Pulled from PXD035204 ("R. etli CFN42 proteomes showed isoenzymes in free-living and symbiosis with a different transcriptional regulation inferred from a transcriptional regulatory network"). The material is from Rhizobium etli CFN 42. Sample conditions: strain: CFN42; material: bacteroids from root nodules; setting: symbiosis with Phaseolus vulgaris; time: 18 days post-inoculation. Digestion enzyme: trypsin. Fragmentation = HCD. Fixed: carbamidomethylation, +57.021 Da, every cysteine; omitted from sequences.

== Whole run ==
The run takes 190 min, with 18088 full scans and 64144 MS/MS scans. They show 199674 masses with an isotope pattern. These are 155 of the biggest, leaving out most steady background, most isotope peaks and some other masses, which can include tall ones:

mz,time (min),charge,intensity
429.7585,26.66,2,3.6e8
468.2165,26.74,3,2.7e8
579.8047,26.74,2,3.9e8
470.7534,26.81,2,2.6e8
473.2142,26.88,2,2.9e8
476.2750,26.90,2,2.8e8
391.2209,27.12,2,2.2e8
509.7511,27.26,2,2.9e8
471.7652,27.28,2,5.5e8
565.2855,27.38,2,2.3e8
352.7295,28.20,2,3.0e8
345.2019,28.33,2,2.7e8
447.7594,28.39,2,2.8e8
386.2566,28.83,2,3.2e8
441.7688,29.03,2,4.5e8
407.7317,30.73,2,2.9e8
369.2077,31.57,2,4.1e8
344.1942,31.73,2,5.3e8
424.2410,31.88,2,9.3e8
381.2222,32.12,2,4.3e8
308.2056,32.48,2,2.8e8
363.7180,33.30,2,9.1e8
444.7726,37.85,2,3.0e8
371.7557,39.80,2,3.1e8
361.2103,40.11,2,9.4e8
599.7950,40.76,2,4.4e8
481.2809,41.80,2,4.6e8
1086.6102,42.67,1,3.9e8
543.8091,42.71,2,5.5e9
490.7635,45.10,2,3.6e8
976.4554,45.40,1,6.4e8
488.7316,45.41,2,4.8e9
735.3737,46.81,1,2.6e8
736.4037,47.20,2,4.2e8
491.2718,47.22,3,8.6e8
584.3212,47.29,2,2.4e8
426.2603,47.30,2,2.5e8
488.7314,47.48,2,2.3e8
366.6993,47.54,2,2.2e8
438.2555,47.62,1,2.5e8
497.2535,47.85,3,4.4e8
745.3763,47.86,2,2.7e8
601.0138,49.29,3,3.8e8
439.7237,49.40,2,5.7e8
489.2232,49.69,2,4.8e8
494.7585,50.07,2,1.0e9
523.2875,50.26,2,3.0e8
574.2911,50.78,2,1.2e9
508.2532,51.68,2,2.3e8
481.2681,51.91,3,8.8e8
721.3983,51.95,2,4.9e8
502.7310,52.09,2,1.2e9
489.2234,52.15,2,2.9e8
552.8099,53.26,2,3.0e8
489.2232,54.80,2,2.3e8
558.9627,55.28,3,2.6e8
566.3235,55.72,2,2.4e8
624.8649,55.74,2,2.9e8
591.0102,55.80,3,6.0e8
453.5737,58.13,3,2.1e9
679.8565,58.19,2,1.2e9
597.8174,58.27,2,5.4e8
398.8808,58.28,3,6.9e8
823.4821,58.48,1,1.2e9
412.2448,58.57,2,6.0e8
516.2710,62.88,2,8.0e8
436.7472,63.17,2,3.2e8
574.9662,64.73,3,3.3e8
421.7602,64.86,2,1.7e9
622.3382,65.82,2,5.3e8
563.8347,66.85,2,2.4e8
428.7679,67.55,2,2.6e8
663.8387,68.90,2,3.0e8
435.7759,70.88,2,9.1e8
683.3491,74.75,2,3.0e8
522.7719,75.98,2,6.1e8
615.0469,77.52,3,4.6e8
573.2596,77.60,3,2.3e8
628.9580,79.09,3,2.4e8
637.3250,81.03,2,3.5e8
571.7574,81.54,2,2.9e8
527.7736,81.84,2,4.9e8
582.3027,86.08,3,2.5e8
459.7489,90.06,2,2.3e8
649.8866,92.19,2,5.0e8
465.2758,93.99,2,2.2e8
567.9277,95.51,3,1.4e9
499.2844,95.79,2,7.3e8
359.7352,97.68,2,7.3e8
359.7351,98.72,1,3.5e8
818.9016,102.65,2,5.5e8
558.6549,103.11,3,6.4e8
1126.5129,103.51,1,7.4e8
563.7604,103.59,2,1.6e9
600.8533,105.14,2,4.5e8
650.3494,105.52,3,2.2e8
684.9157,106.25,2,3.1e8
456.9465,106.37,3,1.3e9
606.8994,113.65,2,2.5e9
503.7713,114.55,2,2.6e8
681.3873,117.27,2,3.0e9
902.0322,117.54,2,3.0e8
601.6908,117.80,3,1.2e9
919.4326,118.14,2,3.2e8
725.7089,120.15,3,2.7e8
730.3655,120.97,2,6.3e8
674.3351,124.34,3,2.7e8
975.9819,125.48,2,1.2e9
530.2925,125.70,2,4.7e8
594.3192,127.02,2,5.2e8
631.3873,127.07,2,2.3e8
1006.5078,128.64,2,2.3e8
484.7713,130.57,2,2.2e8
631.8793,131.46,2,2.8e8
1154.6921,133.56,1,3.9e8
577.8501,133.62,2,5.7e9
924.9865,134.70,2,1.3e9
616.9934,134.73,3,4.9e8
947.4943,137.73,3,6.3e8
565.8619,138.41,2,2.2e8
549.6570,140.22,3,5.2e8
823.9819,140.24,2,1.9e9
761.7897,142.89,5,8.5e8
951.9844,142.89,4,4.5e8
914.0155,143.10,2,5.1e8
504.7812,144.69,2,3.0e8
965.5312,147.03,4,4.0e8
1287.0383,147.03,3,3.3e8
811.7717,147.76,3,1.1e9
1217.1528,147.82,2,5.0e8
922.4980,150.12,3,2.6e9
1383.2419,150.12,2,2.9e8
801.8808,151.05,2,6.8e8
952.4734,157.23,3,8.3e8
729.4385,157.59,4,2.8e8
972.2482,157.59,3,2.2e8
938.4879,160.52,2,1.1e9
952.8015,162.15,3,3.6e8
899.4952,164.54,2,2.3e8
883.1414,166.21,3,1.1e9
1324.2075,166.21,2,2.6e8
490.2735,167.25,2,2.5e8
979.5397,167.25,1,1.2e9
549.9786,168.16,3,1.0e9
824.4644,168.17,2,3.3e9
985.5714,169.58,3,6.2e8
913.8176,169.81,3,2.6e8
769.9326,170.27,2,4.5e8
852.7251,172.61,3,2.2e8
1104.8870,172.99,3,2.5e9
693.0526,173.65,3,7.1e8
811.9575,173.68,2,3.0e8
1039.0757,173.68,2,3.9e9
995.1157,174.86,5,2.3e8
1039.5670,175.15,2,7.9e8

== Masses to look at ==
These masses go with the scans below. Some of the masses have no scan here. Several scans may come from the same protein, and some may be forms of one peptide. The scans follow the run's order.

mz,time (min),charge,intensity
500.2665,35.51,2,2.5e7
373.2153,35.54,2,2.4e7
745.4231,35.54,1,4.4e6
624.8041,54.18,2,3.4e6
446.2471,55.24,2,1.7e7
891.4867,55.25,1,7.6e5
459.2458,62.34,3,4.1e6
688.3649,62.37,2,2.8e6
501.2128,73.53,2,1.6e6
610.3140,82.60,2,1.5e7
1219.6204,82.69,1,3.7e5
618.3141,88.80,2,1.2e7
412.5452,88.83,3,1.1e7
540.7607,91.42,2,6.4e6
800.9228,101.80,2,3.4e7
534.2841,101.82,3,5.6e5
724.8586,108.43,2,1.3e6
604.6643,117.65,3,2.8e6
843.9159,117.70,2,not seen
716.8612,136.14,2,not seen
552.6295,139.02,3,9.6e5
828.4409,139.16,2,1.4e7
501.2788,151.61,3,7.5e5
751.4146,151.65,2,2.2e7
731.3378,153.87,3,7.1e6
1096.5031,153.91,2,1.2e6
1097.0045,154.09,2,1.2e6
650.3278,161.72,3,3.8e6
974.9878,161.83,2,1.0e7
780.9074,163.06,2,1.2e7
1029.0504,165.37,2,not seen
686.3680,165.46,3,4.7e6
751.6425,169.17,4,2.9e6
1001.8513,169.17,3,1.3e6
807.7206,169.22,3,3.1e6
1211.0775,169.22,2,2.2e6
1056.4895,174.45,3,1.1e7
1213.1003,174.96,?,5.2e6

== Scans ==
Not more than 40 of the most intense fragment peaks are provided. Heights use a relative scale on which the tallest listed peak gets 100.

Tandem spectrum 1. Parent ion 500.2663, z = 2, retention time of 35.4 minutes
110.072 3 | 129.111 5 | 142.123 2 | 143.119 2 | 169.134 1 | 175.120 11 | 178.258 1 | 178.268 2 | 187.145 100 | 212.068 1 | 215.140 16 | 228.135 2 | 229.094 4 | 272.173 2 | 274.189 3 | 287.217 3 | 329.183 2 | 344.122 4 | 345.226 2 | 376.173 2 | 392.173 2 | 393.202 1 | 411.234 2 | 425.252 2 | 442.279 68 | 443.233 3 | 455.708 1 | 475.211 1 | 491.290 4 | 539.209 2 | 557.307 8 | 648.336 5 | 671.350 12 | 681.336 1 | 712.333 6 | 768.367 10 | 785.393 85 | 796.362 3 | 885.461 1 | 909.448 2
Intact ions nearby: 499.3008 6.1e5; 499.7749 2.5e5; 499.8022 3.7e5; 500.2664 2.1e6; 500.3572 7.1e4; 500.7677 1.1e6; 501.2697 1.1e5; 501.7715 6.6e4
Ion assignments: 175.120 = y1; 274.189 = y2; 345.226 = y3; 442.279 = y4; 557.307 = y5; 671.350 = y6; 785.393 = y7; 393.202 = y7++; 215.140 = b2; 329.183 = b3; 425.252 = y4-NH3; 768.367 = y7-NH3; 187.145 = a2; 228.135 = internal IN; 229.094 = internal NN; 344.122 = internal NND
Top candidate: TINNDPAVR
Assignment confidence: firm, 99%
Protein: Alpha-1,4 glucan phosphorylase (glgP, Q2K488)

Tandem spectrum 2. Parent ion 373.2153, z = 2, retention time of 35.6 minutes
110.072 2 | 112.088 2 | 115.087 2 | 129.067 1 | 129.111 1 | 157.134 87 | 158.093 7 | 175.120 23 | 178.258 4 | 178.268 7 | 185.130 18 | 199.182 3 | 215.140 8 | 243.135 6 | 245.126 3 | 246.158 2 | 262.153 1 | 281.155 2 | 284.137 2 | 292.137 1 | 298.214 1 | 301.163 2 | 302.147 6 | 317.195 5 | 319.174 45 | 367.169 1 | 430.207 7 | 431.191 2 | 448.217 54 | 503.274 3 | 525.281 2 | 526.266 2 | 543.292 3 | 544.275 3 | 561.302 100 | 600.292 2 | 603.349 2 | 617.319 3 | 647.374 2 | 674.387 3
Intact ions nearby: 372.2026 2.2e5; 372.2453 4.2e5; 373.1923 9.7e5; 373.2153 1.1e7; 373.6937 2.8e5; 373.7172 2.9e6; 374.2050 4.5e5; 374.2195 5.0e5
Ion assignments: 175.120 = y1; 262.153 = y2; 319.174 = y3; 448.217 = y4; 561.302 = y5; 281.155 = y5++; 674.387 = y6; 185.130 = b2; 298.214 = b3; 158.093 = y1-NH3; 245.126 = y2-NH3; 301.163 = y3-H2O; 302.147 = y3-NH3; 430.207 = y4-H2O; 431.191 = y4-NH3; 543.292 = y5-H2O; 544.275 = y5-NH3; 157.134 = a2; 215.140 = internal IE-CO; 243.135 = internal IE; 112.088 = immonium R-NH3
Top candidate: AIIEGSR
Assignment confidence: firm, 98%
Protein: Alpha-1,4 glucan phosphorylase (glgP, Q2K488)

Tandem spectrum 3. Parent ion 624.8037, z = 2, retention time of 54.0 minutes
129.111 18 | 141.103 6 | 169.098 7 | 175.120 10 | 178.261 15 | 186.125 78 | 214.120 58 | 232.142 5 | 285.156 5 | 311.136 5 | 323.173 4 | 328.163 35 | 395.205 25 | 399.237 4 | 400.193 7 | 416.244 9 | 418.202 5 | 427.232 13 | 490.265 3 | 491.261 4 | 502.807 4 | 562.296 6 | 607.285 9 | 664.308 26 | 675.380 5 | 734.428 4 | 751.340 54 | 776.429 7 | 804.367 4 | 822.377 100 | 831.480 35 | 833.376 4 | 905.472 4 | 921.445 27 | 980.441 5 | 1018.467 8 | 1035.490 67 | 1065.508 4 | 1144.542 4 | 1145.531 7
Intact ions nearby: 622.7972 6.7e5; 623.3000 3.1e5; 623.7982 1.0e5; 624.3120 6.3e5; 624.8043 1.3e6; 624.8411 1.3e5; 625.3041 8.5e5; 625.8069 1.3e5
Ion assignments: 175.120 = y1; 232.142 = y2; 395.205 = y3; 607.285 = y5; 664.308 = y6; 751.340 = y7; 822.377 = y8; 921.445 = y9; 1035.490 = y10; 214.120 = b2; 328.163 = b3; 427.232 = b4; 804.367 = y8-H2O; 1018.467 = y10-NH3; 311.136 = b3-NH3; 186.125 = a2; 399.237 = a4; 285.156 = internal NVA
Top candidate: NVNVASGPDYGR
Assignment confidence: firm, 99%
Protein: Probable 2-methylcitrate dehydratase protein (RHE_CH01981, Q2K8S0)

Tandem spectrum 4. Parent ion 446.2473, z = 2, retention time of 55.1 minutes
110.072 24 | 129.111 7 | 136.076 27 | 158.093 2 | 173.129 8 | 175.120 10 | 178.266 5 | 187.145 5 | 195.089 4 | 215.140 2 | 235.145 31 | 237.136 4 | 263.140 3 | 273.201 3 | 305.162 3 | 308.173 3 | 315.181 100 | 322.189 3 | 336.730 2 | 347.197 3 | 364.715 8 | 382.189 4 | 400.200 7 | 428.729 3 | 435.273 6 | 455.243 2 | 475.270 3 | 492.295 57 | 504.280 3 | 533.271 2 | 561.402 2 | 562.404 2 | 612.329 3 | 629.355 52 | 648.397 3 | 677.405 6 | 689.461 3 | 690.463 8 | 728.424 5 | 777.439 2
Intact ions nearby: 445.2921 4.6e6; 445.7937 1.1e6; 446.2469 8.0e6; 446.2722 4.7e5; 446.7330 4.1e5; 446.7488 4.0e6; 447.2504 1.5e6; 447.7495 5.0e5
Ion assignments: 175.120 = y1; 322.189 = y2; 435.273 = y3; 492.295 = y4; 629.355 = y5; 315.181 = y5++; 728.424 = y6; 364.715 = y6++; 263.140 = b2; 400.200 = b3; 158.093 = y1-NH3; 305.162 = y2-NH3; 475.270 = y4-NH3; 612.329 = y5-NH3; 382.189 = b3-H2O; 235.145 = a2; 195.089 = internal HG; 237.136 = internal VH; 308.173 = internal HGL; 455.243 = internal HGLF; 110.072 = immonium H; 136.076 = immonium Y
Top candidate: YVHGLFR
Assignment confidence: firm, 99%
Protein: Alpha-1,4 glucan phosphorylase (glgP, Q2K488)

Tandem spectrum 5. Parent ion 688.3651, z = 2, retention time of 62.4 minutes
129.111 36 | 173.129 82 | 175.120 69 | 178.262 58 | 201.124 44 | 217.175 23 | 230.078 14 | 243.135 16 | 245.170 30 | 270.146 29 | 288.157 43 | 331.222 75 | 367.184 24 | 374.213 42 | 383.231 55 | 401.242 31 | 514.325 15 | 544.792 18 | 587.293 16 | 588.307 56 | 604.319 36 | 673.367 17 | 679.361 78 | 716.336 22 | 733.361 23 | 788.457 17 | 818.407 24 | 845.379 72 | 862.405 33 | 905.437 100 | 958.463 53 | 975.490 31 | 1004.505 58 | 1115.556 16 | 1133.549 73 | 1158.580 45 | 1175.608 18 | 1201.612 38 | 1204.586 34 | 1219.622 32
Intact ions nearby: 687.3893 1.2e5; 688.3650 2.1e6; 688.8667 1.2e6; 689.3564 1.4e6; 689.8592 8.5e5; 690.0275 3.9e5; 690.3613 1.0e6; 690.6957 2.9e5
Ion assignments: 175.120 = y1; 331.222 = y2; 604.319 = y5; 733.361 = y6; 367.184 = y6++; 862.405 = y7; 975.490 = y8; 544.792 = y9++; 1175.608 = y10; 588.307 = y10++; 201.124 = b2; 288.157 = b3; 401.242 = b4; 514.325 = b5; 1201.612 = b11; 587.293 = y5-NH3; 716.336 = y6-NH3; 845.379 = y7-NH3; 958.463 = y8-NH3; 1158.580 = y10-NH3; 270.146 = b3-H2O; 383.231 = b4-H2O; 173.129 = a2; 679.361 = precursor-H2O++; 243.135 = internal IE
Top candidate: SISLIEESGERR
Assignment confidence: firm, 99%
Protein: Alpha-1,4 glucan phosphorylase (glgP, Q2K488)

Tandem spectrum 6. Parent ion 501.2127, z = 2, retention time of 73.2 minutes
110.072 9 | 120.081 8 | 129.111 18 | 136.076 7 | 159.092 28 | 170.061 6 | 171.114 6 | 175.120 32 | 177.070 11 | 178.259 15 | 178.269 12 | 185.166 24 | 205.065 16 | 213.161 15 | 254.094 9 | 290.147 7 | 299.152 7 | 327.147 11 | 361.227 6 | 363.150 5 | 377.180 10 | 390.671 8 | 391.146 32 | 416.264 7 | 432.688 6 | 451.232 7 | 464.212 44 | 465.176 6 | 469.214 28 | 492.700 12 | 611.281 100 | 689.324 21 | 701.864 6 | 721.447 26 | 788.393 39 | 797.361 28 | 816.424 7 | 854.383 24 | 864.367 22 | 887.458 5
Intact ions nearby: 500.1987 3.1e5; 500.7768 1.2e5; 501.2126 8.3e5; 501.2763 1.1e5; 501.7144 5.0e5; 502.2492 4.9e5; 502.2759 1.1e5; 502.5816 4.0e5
Ion assignments: 175.120 = y1; 290.147 = y2; 377.180 = y3; 464.212 = y4; 611.281 = y5; 797.361 = y6; 854.383 = y7; 205.065 = b2; 391.146 = b3; 390.671 = y6-NH3++; 327.147 = b3-CH4SO; 177.070 = a2; 363.150 = a3; 469.214 = precursor-CH4SO++; 492.700 = precursor-NH3++; 120.081 = immonium F; 159.092 = immonium W
Top candidate: M(ox)GWFSSDR
Assignment confidence: firm, 99%
Protein: Alpha-1,4 glucan phosphorylase (glgP, Q2K488)

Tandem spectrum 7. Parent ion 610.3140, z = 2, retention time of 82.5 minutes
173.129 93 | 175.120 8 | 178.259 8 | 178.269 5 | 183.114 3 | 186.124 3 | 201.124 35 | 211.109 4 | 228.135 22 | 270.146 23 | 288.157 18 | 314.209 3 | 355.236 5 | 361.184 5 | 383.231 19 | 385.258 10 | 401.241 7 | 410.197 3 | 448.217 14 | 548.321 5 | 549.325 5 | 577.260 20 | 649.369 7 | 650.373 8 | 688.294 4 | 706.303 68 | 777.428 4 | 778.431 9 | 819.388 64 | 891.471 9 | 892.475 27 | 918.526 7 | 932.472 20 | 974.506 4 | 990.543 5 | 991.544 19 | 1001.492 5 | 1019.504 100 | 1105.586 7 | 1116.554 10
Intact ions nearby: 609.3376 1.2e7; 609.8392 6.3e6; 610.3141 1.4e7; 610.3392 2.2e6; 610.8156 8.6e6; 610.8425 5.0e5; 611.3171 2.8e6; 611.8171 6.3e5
Against scan 5, the neutral mass is about 156.10 Da lighter. Shared peaks include scan 5's b2, b3, b4 and y1. Moved by the same mass: scan 5's y5 to 448.217 (y4 here), y6 to 577.260 (y5 here), y7 to 706.303 (y6 here), y8 to 819.388 (y7 here), y10 to 1019.504 (y9 here).
Ion assignments: 175.120 = y1; 361.184 = y3; 448.217 = y4; 577.260 = y5; 706.303 = y6; 819.388 = y7; 410.197 = y7++; 932.472 = y8; 1019.504 = y9; 201.124 = b2; 288.157 = b3; 401.241 = b4; 688.294 = y6-H2O; 1001.492 = y9-H2O; 183.114 = b2-H2O; 270.146 = b3-H2O; 383.231 = b4-H2O; 173.129 = a2; 314.209 = internal ISL
Top candidate: SISLIEESGER
Assignment confidence: firm, 99%
Protein: Alpha-1,4 glucan phosphorylase (glgP, Q2K488)
Probably mixed in: INVNQTYPLR/2 at m/z 609.34, with 228.135 = b2; 385.258 = y3; 548.321 = y4; 649.369 = y5; 777.428 = y6; 891.471 = y7; 990.543 = y8

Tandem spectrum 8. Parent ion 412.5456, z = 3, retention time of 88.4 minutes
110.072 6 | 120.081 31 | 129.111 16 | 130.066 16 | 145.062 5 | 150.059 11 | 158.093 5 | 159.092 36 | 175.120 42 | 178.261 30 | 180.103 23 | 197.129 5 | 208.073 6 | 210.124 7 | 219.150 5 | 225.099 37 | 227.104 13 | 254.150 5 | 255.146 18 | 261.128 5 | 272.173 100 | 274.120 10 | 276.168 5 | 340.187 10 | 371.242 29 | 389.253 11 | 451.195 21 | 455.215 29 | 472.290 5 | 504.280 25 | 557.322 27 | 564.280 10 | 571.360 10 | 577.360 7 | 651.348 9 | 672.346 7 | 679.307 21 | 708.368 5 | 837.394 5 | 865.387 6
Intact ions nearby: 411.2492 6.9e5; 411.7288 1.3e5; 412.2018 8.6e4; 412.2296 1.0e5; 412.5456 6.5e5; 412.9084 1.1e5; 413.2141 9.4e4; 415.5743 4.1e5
Ion assignments: 175.120 = y1; 272.173 = y2; 371.242 = y3; 557.322 = y4; 672.346 = y5; 225.099 = b2; 451.195 = b4; 564.280 = b5; 679.307 = b6; 865.387 = b7; 158.093 = y1-NH3; 255.146 = y2-NH3; 837.394 = a7; 197.129 = internal VP; 227.104 = internal PE; 340.187 = internal PEL; 455.215 = internal PELD; 110.072 = immonium H; 159.092 = immonium W
Top candidate: SHPELDWVPR
Assignment confidence: firm, 99%
Protein: Alpha-1,4 glucan phosphorylase (glgP, Q2K488)

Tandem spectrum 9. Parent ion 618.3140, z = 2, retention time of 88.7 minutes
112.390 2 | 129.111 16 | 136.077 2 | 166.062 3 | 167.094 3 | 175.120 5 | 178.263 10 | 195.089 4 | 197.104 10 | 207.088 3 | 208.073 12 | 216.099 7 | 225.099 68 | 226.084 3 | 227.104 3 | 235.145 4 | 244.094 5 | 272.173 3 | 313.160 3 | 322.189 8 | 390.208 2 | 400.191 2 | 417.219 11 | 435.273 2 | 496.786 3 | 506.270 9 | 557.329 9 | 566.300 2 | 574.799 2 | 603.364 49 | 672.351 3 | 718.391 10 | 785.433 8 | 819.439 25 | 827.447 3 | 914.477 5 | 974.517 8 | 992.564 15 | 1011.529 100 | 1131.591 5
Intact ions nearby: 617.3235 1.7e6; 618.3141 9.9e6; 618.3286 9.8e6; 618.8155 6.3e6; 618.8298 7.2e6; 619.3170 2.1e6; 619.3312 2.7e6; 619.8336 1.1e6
The same neutral mass as scan 8, at another charge and at about the same time. The peaks in common include scan 8's b2, y1, y2 and y5.
Ion assignments: 175.120 = y1; 272.173 = y2; 672.351 = y5; 785.433 = y6; 914.477 = y7; 1011.529 = y8; 506.270 = y8++; 574.799 = y9++; 225.099 = b2; 207.088 = b2-H2O; 197.104 = a2; 227.104 = internal PE
Top candidate: SHPELDWVPR
Assignment confidence: firm, 99%
Protein: Alpha-1,4 glucan phosphorylase (glgP, Q2K488)

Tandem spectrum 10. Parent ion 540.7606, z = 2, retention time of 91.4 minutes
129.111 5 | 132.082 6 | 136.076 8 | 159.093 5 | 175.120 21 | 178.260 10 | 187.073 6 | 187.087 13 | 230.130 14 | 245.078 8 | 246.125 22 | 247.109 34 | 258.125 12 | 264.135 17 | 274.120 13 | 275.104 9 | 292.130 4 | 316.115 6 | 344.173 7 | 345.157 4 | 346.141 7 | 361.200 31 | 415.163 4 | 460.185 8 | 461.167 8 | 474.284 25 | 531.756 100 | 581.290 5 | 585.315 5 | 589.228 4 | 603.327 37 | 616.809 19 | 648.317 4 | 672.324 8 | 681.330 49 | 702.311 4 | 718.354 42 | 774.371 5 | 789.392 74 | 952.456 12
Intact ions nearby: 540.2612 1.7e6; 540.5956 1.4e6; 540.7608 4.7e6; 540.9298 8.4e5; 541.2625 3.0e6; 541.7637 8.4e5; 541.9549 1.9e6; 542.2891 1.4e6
Ion assignments: 175.120 = y1; 361.200 = y2; 474.284 = y3; 603.327 = y4; 718.354 = y5; 789.392 = y6; 952.456 = y7; 292.130 = b2; 344.173 = y2-NH3; 585.315 = y4-H2O; 274.120 = b2-H2O; 275.104 = b2-NH3; 345.157 = b3-H2O; 346.141 = b3-NH3; 460.185 = b4-H2O; 461.167 = b4-NH3; 589.228 = b5-H2O; 702.311 = b6-H2O; 264.135 = a2; 531.756 = precursor-H2O++; 187.073 = internal AD; 245.078 = internal DE; 316.115 = internal ADE; 136.076 = immonium Y; 159.093 = immonium W
Top candidate: QYADEIWR
Assignment confidence: firm, 99%
Protein: Alpha-1,4 glucan phosphorylase (glgP, Q2K488)

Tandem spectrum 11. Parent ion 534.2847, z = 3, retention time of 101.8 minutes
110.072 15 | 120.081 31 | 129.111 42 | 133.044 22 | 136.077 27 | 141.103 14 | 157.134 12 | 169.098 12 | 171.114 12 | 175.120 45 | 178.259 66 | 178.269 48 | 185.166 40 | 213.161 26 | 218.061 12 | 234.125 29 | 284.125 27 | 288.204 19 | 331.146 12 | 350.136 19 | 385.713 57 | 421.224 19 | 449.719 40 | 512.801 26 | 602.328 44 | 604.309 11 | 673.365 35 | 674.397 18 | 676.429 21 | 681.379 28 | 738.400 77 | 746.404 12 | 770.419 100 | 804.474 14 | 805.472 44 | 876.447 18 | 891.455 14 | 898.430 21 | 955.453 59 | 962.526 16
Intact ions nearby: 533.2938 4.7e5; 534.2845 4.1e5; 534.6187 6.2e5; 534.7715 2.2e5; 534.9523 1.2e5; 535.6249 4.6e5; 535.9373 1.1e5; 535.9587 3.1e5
Ion assignments: 175.120 = y1; 288.204 = y2; 602.328 = y5; 673.365 = y6; 770.419 = y7; 385.713 = y7++; 213.161 = b2; 604.309 = y12-H2O++; 185.166 = a2; 284.125 = internal PAD; 136.077 = immonium Y
Top candidate: VLYPADATPAGQELR
Assignment confidence: good, 90%
Protein: Alpha-1,4 glucan phosphorylase (glgP, Q2K488)
Probably mixed in: LGCGFIM(ox)VR/2 at m/z 534.77, with 171.114 = b2; 331.146 = b3; 421.224 = y3; 681.379 = y5; 738.400 = y6; 898.430 = y7; 955.453 = y8

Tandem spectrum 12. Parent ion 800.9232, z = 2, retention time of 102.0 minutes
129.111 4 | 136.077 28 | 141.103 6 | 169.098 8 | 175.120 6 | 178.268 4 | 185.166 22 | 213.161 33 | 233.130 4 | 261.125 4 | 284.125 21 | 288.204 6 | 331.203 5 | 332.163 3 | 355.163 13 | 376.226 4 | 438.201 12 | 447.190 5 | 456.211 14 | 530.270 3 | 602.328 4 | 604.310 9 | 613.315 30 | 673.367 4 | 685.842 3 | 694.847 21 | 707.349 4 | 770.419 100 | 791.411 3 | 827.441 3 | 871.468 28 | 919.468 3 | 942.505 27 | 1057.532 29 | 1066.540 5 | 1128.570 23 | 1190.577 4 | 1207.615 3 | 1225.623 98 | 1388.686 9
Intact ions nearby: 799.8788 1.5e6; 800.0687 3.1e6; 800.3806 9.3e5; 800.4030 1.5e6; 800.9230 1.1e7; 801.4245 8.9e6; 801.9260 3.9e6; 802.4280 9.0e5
The same neutral mass as scan 11, at another charge and at about the same time. The peaks in common include scan 11's b2, y1, y2, y5, y6 and y7.
Ion assignments: 175.120 = y1; 288.204 = y2; 602.328 = y5; 673.367 = y6; 770.419 = y7; 871.468 = y8; 942.505 = y9; 1057.532 = y10; 1128.570 = y11; 1225.623 = y12; 613.315 = y12++; 1388.686 = y13; 694.847 = y13++; 213.161 = b2; 376.226 = b3; 1207.615 = y12-H2O; 604.310 = y12-H2O++; 685.842 = y13-H2O++; 185.166 = a2; 141.103 = internal PA-CO; 169.098 = internal PA; 233.130 = internal YP-CO; 261.125 = internal YP; 284.125 = internal PAD; 332.163 = internal YPA; 355.163 = internal PADA; 447.190 = internal YPAD; 456.211 = internal PADAT; 136.077 = immonium Y
Top candidate: VLYPADATPAGQELR
Assignment confidence: firm, 99%
Protein: Alpha-1,4 glucan phosphorylase (glgP, Q2K488)

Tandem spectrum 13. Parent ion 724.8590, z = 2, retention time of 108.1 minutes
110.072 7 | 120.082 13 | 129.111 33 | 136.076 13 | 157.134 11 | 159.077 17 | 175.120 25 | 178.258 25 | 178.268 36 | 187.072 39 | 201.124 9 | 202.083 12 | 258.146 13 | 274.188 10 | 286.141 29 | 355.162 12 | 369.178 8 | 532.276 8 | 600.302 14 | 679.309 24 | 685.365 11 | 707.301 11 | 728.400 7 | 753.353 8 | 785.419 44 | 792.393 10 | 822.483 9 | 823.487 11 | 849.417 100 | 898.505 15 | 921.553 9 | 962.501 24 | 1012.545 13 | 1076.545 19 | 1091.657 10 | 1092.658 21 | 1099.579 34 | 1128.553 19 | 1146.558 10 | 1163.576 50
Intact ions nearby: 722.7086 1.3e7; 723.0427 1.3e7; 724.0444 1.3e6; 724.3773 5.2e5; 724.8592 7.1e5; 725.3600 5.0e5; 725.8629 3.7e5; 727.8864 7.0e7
Ion assignments: 175.120 = y1; 274.188 = y2; 532.276 = y4; 679.309 = y5; 792.393 = y6; 849.417 = y7; 962.501 = y8; 1076.545 = y9; 1163.576 = y10; 187.072 = b2; 286.141 = b3; 600.302 = b6; 728.400 = y6-CH4SO; 785.419 = y7-CH4SO; 898.505 = y8-CH4SO; 1012.545 = y9-CH4SO; 1099.579 = y10-CH4SO; 1146.558 = y10-NH3; 355.162 = b4-H2O; 159.077 = a2; 258.146 = a3; 202.083 = internal SN
Top candidate: DAVSNLGLM(ox)EEVR
Assignment confidence: firm, 99%
Protein: Alpha-1,4 glucan phosphorylase (glgP, Q2K488)

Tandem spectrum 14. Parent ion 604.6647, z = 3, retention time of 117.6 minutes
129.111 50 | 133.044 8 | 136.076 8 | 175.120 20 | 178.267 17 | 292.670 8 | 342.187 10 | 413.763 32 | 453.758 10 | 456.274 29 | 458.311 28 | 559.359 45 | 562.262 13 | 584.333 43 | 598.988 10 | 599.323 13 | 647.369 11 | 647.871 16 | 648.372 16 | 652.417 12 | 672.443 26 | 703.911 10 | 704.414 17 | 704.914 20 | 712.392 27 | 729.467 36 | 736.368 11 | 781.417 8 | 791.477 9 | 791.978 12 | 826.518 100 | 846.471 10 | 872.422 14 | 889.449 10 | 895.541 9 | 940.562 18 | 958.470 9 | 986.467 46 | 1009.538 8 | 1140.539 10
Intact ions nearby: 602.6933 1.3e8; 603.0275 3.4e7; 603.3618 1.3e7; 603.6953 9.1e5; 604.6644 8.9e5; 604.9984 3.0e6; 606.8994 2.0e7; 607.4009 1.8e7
Ion assignments: 175.120 = y1; 458.311 = y4; 559.359 = y5; 672.443 = y6; 729.467 = y7; 826.518 = y8; 413.763 = y8++; 940.562 = y9; 456.274 = b3; 584.333 = b4; 292.670 = b4++; 712.392 = b5; 872.422 = b6; 986.467 = b7; 1140.539 = b9; 562.262 = b9-NH3++; 958.470 = a7; 598.988 = precursor-NH3+++; 133.044 = immonium C(cam); 599.323 = precursor-NH3+++ 13C
Top candidate: RWLQQCNPGLTGLIR
Assignment confidence: firm, 99%
Protein: Alpha-1,4 glucan phosphorylase (glgP, Q2K488)

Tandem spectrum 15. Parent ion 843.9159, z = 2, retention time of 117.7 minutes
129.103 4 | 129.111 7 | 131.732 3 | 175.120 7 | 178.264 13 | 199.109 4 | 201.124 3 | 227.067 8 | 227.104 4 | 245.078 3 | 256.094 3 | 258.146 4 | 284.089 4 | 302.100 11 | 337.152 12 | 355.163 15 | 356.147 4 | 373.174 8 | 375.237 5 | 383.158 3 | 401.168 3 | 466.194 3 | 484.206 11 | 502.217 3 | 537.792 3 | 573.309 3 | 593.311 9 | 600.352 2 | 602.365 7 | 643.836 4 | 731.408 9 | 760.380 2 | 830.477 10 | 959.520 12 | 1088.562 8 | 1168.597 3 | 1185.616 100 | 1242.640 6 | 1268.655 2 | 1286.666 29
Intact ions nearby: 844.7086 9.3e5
Ion assignments: 175.120 = y1; 375.237 = y3; 602.365 = y5; 731.408 = y6; 830.477 = y7; 959.520 = y8; 1088.562 = y9; 1185.616 = y10; 593.311 = y10++; 1286.666 = y11; 643.836 = y11++; 245.078 = b2; 302.100 = b3; 401.168 = b4; 502.217 = b5; 1168.597 = y10-NH3; 1268.655 = y11-H2O; 227.067 = b2-H2O; 284.089 = b3-H2O; 383.158 = b4-H2O; 484.206 = b5-H2O; 373.174 = a4; 199.109 = internal TP; 201.124 = internal VT; 227.104 = internal PE; 258.146 = internal GVT; 356.147 = internal PEE
Top candidate: EDGVTPEEVENITVR
Assignment confidence: firm, 99%
Protein: Probable 2-methylcitrate dehydratase protein (RHE_CH01981, Q2K8S0)

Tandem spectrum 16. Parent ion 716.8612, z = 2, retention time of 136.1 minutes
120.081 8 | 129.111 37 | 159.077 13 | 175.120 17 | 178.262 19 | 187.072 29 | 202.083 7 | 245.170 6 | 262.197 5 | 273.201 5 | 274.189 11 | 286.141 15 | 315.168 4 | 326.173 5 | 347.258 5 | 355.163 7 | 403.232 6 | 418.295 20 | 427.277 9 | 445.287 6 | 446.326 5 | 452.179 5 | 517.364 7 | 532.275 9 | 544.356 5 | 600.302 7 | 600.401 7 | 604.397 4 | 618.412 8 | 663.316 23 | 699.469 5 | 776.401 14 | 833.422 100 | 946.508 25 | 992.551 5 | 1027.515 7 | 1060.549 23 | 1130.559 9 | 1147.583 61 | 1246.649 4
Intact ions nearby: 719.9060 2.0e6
Against scan 13, this peptide measures about 16.00 Da lighter. Shared peaks include that scan's b2, b3, b6, y1, y2 and y4. Moved by the same mass: scan 13's y5 to 663.316, y6 to 776.401, y7 to 833.422, y8 to 946.508, y9 to 1060.549.
Ion assignments: 175.120 = y1; 274.189 = y2; 403.232 = y3; 532.275 = y4; 663.316 = y5; 776.401 = y6; 833.422 = y7; 946.508 = y8; 1060.549 = y9; 1147.583 = y10; 1246.649 = y11; 187.072 = b2; 286.141 = b3; 600.302 = b6; 1130.559 = y10-NH3; 355.163 = b4-H2O; 159.077 = a2; 202.083 = internal SN; 315.168 = internal SNL
Top candidate: DAVSNLGLMEEVR
Assignment confidence: firm, 99%
Protein: Alpha-1,4 glucan phosphorylase (glgP, Q2K488)

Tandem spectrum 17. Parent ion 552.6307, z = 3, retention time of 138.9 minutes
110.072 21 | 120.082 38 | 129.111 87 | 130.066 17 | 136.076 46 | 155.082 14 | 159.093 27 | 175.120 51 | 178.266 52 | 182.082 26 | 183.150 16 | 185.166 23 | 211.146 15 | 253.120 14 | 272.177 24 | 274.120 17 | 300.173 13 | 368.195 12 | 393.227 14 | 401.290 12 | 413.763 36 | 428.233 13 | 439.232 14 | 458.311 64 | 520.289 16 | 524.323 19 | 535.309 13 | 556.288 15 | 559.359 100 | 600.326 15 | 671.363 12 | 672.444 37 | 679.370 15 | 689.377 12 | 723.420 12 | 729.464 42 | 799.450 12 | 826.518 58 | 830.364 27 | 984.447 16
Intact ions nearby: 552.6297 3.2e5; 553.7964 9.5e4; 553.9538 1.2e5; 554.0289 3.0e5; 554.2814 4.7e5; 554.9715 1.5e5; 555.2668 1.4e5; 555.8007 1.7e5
Relative to scan 14, this peptide measures about 156.10 Da lighter. Shared peaks include scan 14's y1, y4, y5, y6, y7, y8 and y8++. Moved by the same mass: that scan's b3 to 300.173 (b2 here), b4 to 428.233 (b3 here), b5 to 556.288 (b4 here), b7 to 830.364 (b6 here), b9 to 984.447 (b8 here).
Ion assignments: 175.120 = y1; 401.290 = y3; 458.311 = y4; 559.359 = y5; 672.444 = y6; 729.464 = y7; 826.518 = y8; 413.763 = y8++; 300.173 = b2; 428.233 = b3; 556.288 = b4; 830.364 = b6; 984.447 = b8; 272.177 = a2; 155.082 = internal PG; 159.093 = immonium W
Top candidate: WLQQCNPGLTGLIR
Assignment confidence: firm, 99%
Protein: Alpha-1,4 glucan phosphorylase (glgP, Q2K488)

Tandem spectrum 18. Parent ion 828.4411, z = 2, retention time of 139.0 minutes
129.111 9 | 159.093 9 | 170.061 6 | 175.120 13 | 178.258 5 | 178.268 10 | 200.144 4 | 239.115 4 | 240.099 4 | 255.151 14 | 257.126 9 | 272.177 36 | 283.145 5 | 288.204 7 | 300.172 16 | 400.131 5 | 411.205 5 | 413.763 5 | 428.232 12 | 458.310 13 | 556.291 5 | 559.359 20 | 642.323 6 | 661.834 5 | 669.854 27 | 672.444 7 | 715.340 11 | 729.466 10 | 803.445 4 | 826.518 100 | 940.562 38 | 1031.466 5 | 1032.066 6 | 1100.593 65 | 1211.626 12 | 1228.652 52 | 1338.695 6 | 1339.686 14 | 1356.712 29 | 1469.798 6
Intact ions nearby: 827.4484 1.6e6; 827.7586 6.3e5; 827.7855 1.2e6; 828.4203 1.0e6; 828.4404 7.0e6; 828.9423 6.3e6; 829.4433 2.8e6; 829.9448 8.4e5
The same neutral mass as scan 17, in a different charge state and at about the same time. Recurring here: scan 17's b4, y1, y4, y5, y6, y7, y8 and y8++.
Ion assignments: 175.120 = y1; 288.204 = y2; 458.310 = y4; 559.359 = y5; 672.444 = y6; 729.466 = y7; 826.518 = y8; 413.763 = y8++; 940.562 = y9; 1100.593 = y10; 1228.652 = y11; 1356.712 = y12; 1469.798 = y13; 300.172 = b2; 428.232 = b3; 556.291 = b4; 1211.626 = y11-NH3; 1338.695 = y12-H2O; 1339.686 = y12-NH3; 669.854 = y12-H2O++; 411.205 = b3-NH3; 272.177 = a2; 257.126 = internal QQ; 159.093 = immonium W
Top candidate: WLQQCNPGLTGLIR
Assignment confidence: firm, 99%
Protein: Alpha-1,4 glucan phosphorylase (glgP, Q2K488)

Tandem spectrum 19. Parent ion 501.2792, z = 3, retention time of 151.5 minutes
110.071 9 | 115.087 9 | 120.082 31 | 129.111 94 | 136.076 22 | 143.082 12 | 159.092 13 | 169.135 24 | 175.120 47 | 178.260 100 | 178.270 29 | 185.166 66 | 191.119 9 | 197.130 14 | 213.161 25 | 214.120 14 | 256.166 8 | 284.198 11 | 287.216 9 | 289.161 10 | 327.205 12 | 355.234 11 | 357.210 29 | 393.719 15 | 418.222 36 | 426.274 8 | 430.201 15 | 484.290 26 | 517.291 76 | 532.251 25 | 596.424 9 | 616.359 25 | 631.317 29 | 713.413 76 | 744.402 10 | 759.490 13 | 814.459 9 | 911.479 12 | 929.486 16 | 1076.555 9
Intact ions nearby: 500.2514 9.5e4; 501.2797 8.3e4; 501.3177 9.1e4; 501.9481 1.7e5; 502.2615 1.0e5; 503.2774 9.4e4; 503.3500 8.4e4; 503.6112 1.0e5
Ion assignments: 175.120 = y1; 418.222 = y3; 517.291 = y4; 616.359 = y5; 713.413 = y6; 357.210 = y6++; 814.459 = y7; 929.486 = y8; 1076.555 = y9; 213.161 = b2; 284.198 = b3; 355.234 = b4; 426.274 = b5; 911.479 = y8-H2O; 185.166 = a2; 115.087 = internal AA-CO; 143.082 = internal AA; 169.135 = internal PV-CO; 197.130 = internal PV; 214.120 = internal AAA; 256.166 = internal IAA; 327.205 = internal IAAA; 120.082 = immonium F; 159.092 = immonium W
Top candidate: VIAAAFDTPVVGWR
Assignment confidence: firm, 99%
Protein: Alpha-1,4 glucan phosphorylase (glgP, Q2K488)

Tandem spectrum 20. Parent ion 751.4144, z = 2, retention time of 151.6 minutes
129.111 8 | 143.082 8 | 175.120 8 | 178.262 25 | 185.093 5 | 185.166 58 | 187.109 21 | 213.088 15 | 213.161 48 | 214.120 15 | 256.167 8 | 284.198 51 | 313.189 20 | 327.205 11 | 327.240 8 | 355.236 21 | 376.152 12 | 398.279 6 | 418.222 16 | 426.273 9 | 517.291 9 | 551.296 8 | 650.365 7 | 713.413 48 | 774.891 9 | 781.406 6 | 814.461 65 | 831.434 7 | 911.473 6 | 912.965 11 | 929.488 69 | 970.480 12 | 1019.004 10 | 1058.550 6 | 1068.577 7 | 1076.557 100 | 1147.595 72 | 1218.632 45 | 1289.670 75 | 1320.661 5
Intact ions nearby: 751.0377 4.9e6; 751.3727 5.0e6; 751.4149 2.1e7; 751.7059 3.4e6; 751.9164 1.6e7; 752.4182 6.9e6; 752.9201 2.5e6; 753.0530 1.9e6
The same neutral mass as scan 19, at another charge and at about the same time. Shared peaks include that scan's b5, y1, y3, y4, y6, y7, y8 and y9.
Ion assignments: 175.120 = y1; 418.222 = y3; 517.291 = y4; 713.413 = y6; 814.461 = y7; 929.488 = y8; 1076.557 = y9; 1147.595 = y10; 1218.632 = y11; 1289.670 = y12; 213.161 = b2; 284.198 = b3; 355.236 = b4; 426.273 = b5; 911.473 = y8-H2O; 1058.550 = y9-H2O; 185.166 = a2; 327.240 = a4; 398.279 = a5; 143.082 = internal AA; 214.120 = internal AAA; 256.167 = internal IAA; 327.205 = internal IAAA
Top candidate: VIAAAFDTPVVGWR
Assignment confidence: firm, 99%
Protein: Alpha-1,4 glucan phosphorylase (glgP, Q2K488)

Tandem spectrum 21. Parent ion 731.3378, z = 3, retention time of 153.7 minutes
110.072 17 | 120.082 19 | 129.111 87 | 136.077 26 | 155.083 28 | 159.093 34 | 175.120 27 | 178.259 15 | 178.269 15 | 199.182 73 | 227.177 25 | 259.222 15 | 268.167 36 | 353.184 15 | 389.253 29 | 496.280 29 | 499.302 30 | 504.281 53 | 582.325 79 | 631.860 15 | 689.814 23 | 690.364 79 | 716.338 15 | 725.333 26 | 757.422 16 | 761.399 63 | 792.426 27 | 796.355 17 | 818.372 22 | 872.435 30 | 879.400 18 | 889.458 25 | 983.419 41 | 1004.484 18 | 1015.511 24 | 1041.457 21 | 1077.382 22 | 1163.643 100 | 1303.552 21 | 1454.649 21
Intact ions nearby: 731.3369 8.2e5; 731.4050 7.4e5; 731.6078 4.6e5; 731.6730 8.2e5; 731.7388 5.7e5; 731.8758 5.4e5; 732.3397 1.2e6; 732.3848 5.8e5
Ion assignments: 175.120 = y1; 389.253 = y3; 504.281 = y4; 690.364 = y5; 761.399 = y6; 889.458 = y7; 1004.484 = y8; 1454.649 = y12; 796.355 = y13++; 983.419 = y16++; 227.177 = b2; 1041.457 = b9; 1303.552 = b11; 872.435 = y7-NH3; 199.182 = a2; 725.333 = precursor-H2O+++; 110.072 = immonium H; 120.082 = immonium F; 159.093 = immonium W
Top candidate: LLCDVHGMDFDQAWDITR
Assignment confidence: firm, 99%
Protein: Alpha-1,4 glucan phosphorylase (glgP, Q2K488)

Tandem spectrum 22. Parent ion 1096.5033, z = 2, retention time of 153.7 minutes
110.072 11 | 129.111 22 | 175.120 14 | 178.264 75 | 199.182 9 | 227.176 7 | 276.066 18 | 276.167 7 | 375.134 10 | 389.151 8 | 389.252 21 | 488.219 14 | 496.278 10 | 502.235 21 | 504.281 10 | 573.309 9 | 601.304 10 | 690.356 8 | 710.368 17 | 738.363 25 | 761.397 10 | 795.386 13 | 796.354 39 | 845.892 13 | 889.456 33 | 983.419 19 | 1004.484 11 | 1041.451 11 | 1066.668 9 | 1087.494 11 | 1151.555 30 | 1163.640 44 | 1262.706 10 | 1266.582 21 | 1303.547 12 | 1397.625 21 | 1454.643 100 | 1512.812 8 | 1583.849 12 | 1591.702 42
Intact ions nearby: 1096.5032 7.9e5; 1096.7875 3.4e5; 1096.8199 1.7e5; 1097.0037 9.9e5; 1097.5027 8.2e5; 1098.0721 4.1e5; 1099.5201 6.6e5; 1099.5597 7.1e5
Same neutral mass as scan 21, in a different charge state and at about the same time. The peaks in common include scan 21's y4, y5, y6, y7, y8, y12, y13++ and y16++.
Ion assignments: 175.120 = y1; 276.167 = y2; 389.252 = y3; 504.281 = y4; 690.356 = y5; 761.397 = y6; 889.456 = y7; 1004.484 = y8; 1151.555 = y9; 1266.582 = y10; 1397.625 = y11; 1454.643 = y12; 1591.702 = y13; 796.354 = y13++; 845.892 = y14++; 983.419 = y16++; 227.176 = b2; 502.235 = b4; 601.304 = b5; 738.363 = b6; 795.386 = b7; 1041.451 = b9; 1303.547 = b11; 199.182 = a2; 573.309 = a5; 710.368 = a6; 1087.494 = precursor-H2O++; 276.066 = internal CD; 375.134 = internal CDV; 389.151 = internal LCD; 488.219 = internal LCDV; 110.072 = immonium H
Top candidate: LLCDVHGMDFDQAWDITR
Assignment confidence: firm, 99%
Protein: Alpha-1,4 glucan phosphorylase (glgP, Q2K488)

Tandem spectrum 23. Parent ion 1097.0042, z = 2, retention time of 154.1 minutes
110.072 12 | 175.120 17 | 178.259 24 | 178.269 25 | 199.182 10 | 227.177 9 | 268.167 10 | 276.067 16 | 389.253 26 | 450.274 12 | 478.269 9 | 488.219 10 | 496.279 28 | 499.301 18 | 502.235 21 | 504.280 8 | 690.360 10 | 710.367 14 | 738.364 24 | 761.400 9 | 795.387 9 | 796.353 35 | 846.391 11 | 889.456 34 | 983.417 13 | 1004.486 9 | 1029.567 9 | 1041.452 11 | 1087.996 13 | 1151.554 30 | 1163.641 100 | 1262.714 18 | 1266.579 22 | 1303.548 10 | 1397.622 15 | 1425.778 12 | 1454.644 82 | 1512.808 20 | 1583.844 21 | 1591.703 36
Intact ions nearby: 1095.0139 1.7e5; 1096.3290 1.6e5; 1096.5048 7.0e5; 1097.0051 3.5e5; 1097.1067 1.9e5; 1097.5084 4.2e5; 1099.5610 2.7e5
Ion assignments: 175.120 = y1; 389.253 = y3; 504.280 = y4; 690.360 = y5; 761.400 = y6; 889.456 = y7; 1004.486 = y8; 1151.554 = y9; 1266.579 = y10; 1397.622 = y11; 1454.644 = y12; 1591.703 = y13; 796.353 = y13++; 983.417 = y16++; 227.177 = b2; 502.235 = b4; 738.364 = b6; 795.387 = b7; 1041.452 = b9; 1303.548 = b11; 199.182 = a2; 710.367 = a6; 1087.996 = precursor-NH3++; 276.067 = internal CD; 488.219 = internal LCDV; 110.072 = immonium H
Top candidate: LLCDVHGMDFDQAWDITR isolated at M+1
Assignment confidence: firm, 99%
Protein: Alpha-1,4 glucan phosphorylase (glgP, Q2K488)

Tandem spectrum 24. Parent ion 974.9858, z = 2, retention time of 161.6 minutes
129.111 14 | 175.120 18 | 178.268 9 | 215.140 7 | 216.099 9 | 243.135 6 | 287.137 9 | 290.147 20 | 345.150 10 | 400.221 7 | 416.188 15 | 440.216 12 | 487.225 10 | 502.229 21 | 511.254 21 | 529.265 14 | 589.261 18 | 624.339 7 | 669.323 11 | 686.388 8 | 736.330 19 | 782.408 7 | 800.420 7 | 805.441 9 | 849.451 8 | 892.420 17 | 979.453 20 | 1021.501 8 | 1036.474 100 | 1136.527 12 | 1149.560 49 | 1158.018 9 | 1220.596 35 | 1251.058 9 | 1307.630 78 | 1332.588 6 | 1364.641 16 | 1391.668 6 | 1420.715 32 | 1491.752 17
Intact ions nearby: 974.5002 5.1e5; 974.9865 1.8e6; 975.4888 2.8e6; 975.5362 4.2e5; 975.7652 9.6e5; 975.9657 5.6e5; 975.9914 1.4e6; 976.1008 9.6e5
Ion assignments: 175.120 = y1; 290.147 = y2; 502.229 = y4; 589.261 = y5; 736.330 = y6; 892.420 = y8; 979.453 = y9; 1036.474 = y10; 1149.560 = y11; 1220.596 = y12; 1307.630 = y13; 1420.715 = y14; 1491.752 = y15; 243.135 = b2; 529.265 = b5; 800.420 = b8; 440.216 = b4-H2O; 511.254 = b5-H2O; 624.339 = b6-H2O; 782.408 = b8-H2O; 215.140 = a2; 216.099 = internal SQ; 287.137 = internal SQA; 400.221 = internal LSQA
Top candidate: ELSQALSAIGSGVFSPDDR
Assignment confidence: firm, 99%
Protein: Alpha-1,4 glucan phosphorylase (glgP, Q2K488)

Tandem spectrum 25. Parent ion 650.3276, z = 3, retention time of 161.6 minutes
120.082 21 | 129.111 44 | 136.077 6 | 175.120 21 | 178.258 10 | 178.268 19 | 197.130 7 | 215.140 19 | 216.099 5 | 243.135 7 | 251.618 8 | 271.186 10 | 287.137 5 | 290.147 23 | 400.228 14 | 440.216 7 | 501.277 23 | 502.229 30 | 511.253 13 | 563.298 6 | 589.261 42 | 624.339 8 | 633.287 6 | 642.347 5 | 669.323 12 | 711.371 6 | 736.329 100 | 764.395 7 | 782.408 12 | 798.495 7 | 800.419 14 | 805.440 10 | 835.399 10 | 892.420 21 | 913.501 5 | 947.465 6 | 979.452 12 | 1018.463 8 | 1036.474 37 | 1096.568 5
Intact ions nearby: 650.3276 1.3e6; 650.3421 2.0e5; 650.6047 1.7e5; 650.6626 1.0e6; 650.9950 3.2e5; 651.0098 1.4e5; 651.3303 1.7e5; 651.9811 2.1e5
The same neutral mass as scan 24, at another charge and at about the same time. Shared peaks include that scan's y1, y2, y4, y5, y6, y8, y9 and y10.
Ion assignments: 175.120 = y1; 290.147 = y2; 502.229 = y4; 251.618 = y4++; 589.261 = y5; 736.329 = y6; 835.399 = y7; 892.420 = y8; 979.452 = y9; 1036.474 = y10; 243.135 = b2; 642.347 = b6; 800.419 = b8; 913.501 = b9; 1018.463 = y10-H2O; 440.216 = b4-H2O; 511.253 = b5-H2O; 624.339 = b6-H2O; 711.371 = b7-H2O; 782.408 = b8-H2O; 1096.568 = b12-H2O; 215.140 = a2; 216.099 = internal SQ; 287.137 = internal SQA; 120.082 = immonium F
Top candidate: ELSQALSAIGSGVFSPDDR
Assignment confidence: firm, 99%
Protein: Alpha-1,4 glucan phosphorylase (glgP, Q2K488)

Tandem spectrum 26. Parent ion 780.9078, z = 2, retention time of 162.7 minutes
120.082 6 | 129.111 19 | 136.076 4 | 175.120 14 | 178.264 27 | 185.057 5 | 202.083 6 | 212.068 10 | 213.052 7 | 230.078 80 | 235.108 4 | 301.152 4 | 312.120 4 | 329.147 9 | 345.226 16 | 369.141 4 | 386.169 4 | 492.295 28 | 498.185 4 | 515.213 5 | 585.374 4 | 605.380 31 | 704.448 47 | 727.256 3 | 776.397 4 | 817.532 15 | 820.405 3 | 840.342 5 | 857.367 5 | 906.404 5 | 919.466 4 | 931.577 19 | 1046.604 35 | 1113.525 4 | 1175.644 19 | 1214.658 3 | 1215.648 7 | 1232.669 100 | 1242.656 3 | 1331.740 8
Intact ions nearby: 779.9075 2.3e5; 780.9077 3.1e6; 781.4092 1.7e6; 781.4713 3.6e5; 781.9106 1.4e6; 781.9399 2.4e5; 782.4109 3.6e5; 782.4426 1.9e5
Ion assignments: 175.120 = y1; 345.226 = y3; 492.295 = y4; 605.380 = y5; 704.448 = y6; 817.532 = y7; 931.577 = y8; 1046.604 = y9; 1175.644 = y10; 1232.669 = y11; 1331.740 = y12; 230.078 = b2; 329.147 = b3; 386.169 = b4; 515.213 = b5; 857.367 = b8; 1214.658 = y11-H2O; 1215.648 = y11-NH3; 212.068 = b2-H2O; 213.052 = b2-NH3; 312.120 = b3-NH3; 369.141 = b4-NH3; 498.185 = b5-NH3; 727.256 = b7-NH3; 840.342 = b8-NH3; 202.083 = a2; 301.152 = a3; 120.082 = immonium F
Top candidate: DNVGEDNIVIFGLR
Assignment confidence: firm, 99%
Protein: Alpha-1,4 glucan phosphorylase (glgP, Q2K488)

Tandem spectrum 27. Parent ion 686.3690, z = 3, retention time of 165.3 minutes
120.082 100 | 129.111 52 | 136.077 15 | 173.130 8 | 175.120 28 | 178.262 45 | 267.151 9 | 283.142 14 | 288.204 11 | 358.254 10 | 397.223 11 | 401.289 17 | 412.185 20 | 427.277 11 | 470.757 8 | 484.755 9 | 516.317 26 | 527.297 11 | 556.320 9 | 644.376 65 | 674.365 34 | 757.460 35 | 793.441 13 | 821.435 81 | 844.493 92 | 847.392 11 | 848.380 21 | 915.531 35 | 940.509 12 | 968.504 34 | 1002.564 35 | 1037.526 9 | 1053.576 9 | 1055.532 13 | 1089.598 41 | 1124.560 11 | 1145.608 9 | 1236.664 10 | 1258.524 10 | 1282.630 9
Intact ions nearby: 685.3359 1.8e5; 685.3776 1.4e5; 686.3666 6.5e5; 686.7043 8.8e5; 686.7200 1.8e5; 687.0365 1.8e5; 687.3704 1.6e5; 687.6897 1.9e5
Ion assignments: 175.120 = y1; 288.204 = y2; 401.289 = y3; 516.317 = y4; 644.376 = y5; 757.460 = y6; 844.493 = y7; 915.531 = y8; 1002.564 = y9; 1089.598 = y10; 1236.664 = y11; 527.297 = b4; 674.365 = b5; 821.435 = b6; 968.504 = b7; 484.755 = b7++; 1055.532 = b8; 1037.526 = b8-H2O; 1124.560 = b9-H2O; 1282.630 = b11-H2O; 793.441 = a6; 940.509 = a7; 120.082 = immonium F
Top candidate: LRQEFFFSSASLQDILR
Assignment confidence: firm, 99%
Protein: Alpha-1,4 glucan phosphorylase (glgP, Q2K488)

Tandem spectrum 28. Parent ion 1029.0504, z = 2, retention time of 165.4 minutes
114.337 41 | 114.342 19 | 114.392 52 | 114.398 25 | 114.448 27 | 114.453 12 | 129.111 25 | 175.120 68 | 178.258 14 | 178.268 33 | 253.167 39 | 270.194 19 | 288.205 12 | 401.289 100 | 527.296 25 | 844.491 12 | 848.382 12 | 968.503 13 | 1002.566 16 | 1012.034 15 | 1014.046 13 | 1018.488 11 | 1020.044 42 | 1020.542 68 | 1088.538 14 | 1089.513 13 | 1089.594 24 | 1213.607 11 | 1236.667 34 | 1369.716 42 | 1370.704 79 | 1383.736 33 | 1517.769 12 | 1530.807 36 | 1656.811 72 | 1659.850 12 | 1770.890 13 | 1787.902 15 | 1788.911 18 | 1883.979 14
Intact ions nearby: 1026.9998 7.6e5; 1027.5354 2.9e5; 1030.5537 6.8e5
The same neutral mass as scan 27, at another charge and at about the same time. The peaks in common include scan 27's b7, y1, y2, y3, y7, y9, y10 and y11.
Ion assignments: 175.120 = y1; 288.205 = y2; 401.289 = y3; 844.491 = y7; 1002.566 = y9; 1089.594 = y10; 1236.667 = y11; 1383.736 = y12; 1530.807 = y13; 1659.850 = y14; 1787.902 = y15; 270.194 = b2; 527.296 = b4; 968.503 = b7; 1213.607 = b10; 1656.811 = b14; 1770.890 = y15-NH3; 253.167 = b2-NH3; 1020.044 = precursor-H2O++; 1020.542 = precursor-NH3++; 1788.911 = y15 13C
Top candidate: LRQEFFFSSASLQDILR
Assignment confidence: firm, 99%
Protein: Alpha-1,4 glucan phosphorylase (glgP, Q2K488)

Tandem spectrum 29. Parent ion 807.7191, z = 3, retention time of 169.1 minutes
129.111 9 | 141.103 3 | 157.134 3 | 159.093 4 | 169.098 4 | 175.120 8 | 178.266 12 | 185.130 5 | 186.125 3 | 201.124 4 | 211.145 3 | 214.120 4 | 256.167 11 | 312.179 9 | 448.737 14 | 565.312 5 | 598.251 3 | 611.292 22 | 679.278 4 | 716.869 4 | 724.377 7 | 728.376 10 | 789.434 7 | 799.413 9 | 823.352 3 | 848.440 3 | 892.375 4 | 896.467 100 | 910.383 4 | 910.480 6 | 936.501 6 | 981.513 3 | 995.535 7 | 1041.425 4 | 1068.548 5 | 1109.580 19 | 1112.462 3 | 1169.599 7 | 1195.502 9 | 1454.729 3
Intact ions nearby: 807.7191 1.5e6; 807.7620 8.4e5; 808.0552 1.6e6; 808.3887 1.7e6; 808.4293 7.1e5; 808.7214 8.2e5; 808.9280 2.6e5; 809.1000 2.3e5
Ion assignments: 175.120 = y1; 565.312 = y5; 728.376 = y6; 799.413 = y7; 896.467 = y8; 448.737 = y8++; 995.535 = y9; 1109.580 = y10; 185.130 = b2; 256.167 = b3; 823.352 = b7; 910.383 = b8; 1041.425 = b9; 1112.462 = b10; 892.375 = b8-H2O; 1195.502 = b11-H2O; 157.134 = a2; 141.103 = internal PA-CO; 169.098 = internal PA; 186.125 = internal VN-CO; 201.124 = internal TV; 214.120 = internal VN
Top candidate: LAACFMESMATVNVPAYGYGIR
Assignment confidence: firm, 99%
Protein: Alpha-1,4 glucan phosphorylase (glgP, Q2K488)
Probably mixed in: AALLEDLGLAGDITSASVIPSDHR/3 at m/z 807.76, with 312.179 = y2; 611.292 = y5; 724.377 = y6; 910.480 = y8; 981.513 = y9; 1068.548 = y10; 1169.599 = y11; 1454.729 = y14

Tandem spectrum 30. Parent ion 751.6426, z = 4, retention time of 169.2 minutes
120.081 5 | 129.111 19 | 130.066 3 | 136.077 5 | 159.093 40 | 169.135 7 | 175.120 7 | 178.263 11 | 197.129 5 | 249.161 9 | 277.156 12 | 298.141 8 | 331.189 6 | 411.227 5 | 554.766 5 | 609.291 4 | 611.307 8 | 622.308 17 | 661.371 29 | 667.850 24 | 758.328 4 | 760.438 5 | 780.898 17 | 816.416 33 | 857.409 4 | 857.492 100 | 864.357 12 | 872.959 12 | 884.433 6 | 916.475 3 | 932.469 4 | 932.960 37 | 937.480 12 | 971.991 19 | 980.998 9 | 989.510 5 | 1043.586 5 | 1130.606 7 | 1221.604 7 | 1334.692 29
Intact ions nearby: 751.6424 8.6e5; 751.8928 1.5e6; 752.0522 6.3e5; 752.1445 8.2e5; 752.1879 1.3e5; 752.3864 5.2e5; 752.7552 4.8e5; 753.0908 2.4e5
Ion assignments: 175.120 = y1; 661.371 = y5; 331.189 = y5++; 760.438 = y6; 857.492 = y7; 1130.606 = y9; 554.766 = b9++; 1221.604 = b10; 611.307 = b10++; 1334.692 = b11; 667.850 = b11++; 780.898 = b13++; 816.416 = b14++; 872.959 = b15++; 937.480 = b16++; 980.998 = b17++; 971.991 = b17-H2O++; 169.135 = internal PV-CO; 197.129 = internal PV; 298.141 = internal PEA; 411.227 = internal LPEA; 120.081 = immonium F; 136.077 = immonium Y; 159.093 = immonium W
Top candidate: RTFSYTNHTLLPEALESWPVPLFER
Assignment confidence: firm, 99%
Protein: Alpha-1,4 glucan phosphorylase (glgP, Q2K488)

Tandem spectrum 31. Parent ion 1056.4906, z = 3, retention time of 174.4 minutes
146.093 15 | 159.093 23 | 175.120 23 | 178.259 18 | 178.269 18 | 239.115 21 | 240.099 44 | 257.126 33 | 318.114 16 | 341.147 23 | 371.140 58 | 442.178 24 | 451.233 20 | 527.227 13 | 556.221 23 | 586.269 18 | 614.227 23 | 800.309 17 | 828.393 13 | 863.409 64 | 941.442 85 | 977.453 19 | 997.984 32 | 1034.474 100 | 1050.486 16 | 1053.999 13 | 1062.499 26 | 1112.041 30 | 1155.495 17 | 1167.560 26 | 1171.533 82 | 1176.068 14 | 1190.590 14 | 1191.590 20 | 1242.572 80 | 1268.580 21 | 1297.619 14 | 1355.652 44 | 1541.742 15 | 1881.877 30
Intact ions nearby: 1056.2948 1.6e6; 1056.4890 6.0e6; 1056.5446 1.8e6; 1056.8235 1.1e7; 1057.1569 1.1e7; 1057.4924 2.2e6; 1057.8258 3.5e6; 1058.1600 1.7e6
Ion assignments: 175.120 = y1; 451.233 = y3; 863.409 = y6; 977.453 = y7; 1034.474 = y8; 1171.533 = y9; 586.269 = y9++; 1242.572 = y10; 1355.652 = y11; 1541.742 = y12; 828.393 = y13++; 1881.877 = y15; 941.442 = y15++; 997.984 = y16++; 1062.499 = y17++; 1112.041 = y18++; 1176.068 = y19++; 1297.619 = y21++; 257.126 = b2; 1053.999 = y17-NH3++; 1167.560 = y19-NH3++; 239.115 = b2-H2O; 240.099 = b2-NH3; 371.140 = b3-NH3; 442.178 = b4-NH3; 556.221 = b5-H2O; 614.227 = b6-NH3; 800.309 = b7-NH3; 1155.495 = b10-H2O; 1268.580 = b11-H2O; 1050.486 = precursor-H2O+++; 318.114 = internal MAD; 341.147 = internal PEN; 527.227 = internal PENW; 159.093 = immonium W
Top candidate: QQMADGWQVELPENWLAHGNPWEFER
Assignment confidence: firm, 99%
Protein: Alpha-1,4 glucan phosphorylase (glgP, Q2K488)

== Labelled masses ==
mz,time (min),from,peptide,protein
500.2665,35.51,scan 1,TINNDPAVR,glgP
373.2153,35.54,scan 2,AIIEGSR,glgP
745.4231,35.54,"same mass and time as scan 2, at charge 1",AIIEGSR,glgP
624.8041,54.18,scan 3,NVNVASGPDYGR,Probable 2-methylcitrate dehydratase protein (Q2K8S0)
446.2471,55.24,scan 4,YVHGLFR,glgP
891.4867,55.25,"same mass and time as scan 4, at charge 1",YVHGLFR,glgP
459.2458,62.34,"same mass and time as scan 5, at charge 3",SISLIEESGERR,glgP
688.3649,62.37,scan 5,SISLIEESGERR,glgP
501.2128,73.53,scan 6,M(ox)GWFSSDR,glgP
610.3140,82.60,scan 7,SISLIEESGER,glgP
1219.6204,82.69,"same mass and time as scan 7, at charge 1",SISLIEESGER,glgP
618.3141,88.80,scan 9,SHPELDWVPR,glgP
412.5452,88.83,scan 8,SHPELDWVPR,glgP
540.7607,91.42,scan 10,QYADEIWR,glgP
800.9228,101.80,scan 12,VLYPADATPAGQELR,glgP
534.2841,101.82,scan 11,VLYPADATPAGQELR,glgP
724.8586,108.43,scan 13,DAVSNLGLM(ox)EEVR,glgP
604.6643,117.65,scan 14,RWLQQCNPGLTGLIR,glgP
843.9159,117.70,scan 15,EDGVTPEEVENITVR,Probable 2-methylcitrate dehydratase protein (Q2K8S0)
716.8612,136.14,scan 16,DAVSNLGLMEEVR,glgP
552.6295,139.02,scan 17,WLQQCNPGLTGLIR,glgP
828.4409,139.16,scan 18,WLQQCNPGLTGLIR,glgP
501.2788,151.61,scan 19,VIAAAFDTPVVGWR,glgP
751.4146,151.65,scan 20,VIAAAFDTPVVGWR,glgP
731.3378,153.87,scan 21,LLCDVHGMDFDQAWDITR,glgP
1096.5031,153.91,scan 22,LLCDVHGMDFDQAWDITR,glgP
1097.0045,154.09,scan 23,LLCDVHGMDFDQAWDITR isolated at M+1,glgP
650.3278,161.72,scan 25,ELSQALSAIGSGVFSPDDR,glgP
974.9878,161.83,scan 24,ELSQALSAIGSGVFSPDDR,glgP
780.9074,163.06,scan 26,DNVGEDNIVIFGLR,glgP
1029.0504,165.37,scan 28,LRQEFFFSSASLQDILR,glgP
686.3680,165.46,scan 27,LRQEFFFSSASLQDILR,glgP
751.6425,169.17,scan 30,RTFSYTNHTLLPEALESWPVPLFER,glgP
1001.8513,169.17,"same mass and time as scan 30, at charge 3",RTFSYTNHTLLPEALESWPVPLFER,glgP
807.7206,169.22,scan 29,LAACFMESMATVNVPAYGYGIR,glgP
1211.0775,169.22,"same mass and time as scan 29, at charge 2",LAACFMESMATVNVPAYGYGIR,glgP
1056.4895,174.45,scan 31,QQMADGWQVELPENWLAHGNPWEFER,glgP
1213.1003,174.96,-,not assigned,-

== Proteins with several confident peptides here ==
- Scans 1, 2, 4, 5, 6, 7, 8, 9, 10, 11, 12, 13, 14, 16, 17, 18, 19, 20, 21, 22, 23, 24, 25, 26, 27, 28, 29, 30 and 31: 20 peptides of Alpha-1,4 glucan phosphorylase (glgP, Q2K488). These scans cover residues 92-104, 134-188, 221-234, 278-309, 344-386, 419-430, 482-496, 584-593, 621-629, 693-706, 722-747, 800-807 and 811-818 of its 820 residues.
- Scans 3 and 15: 2 peptides of Probable 2-methylcitrate dehydratase protein (RHE_CH01981, Q2K8S0). These scans cover residues 239-250 and 283-297 of its 451 residues.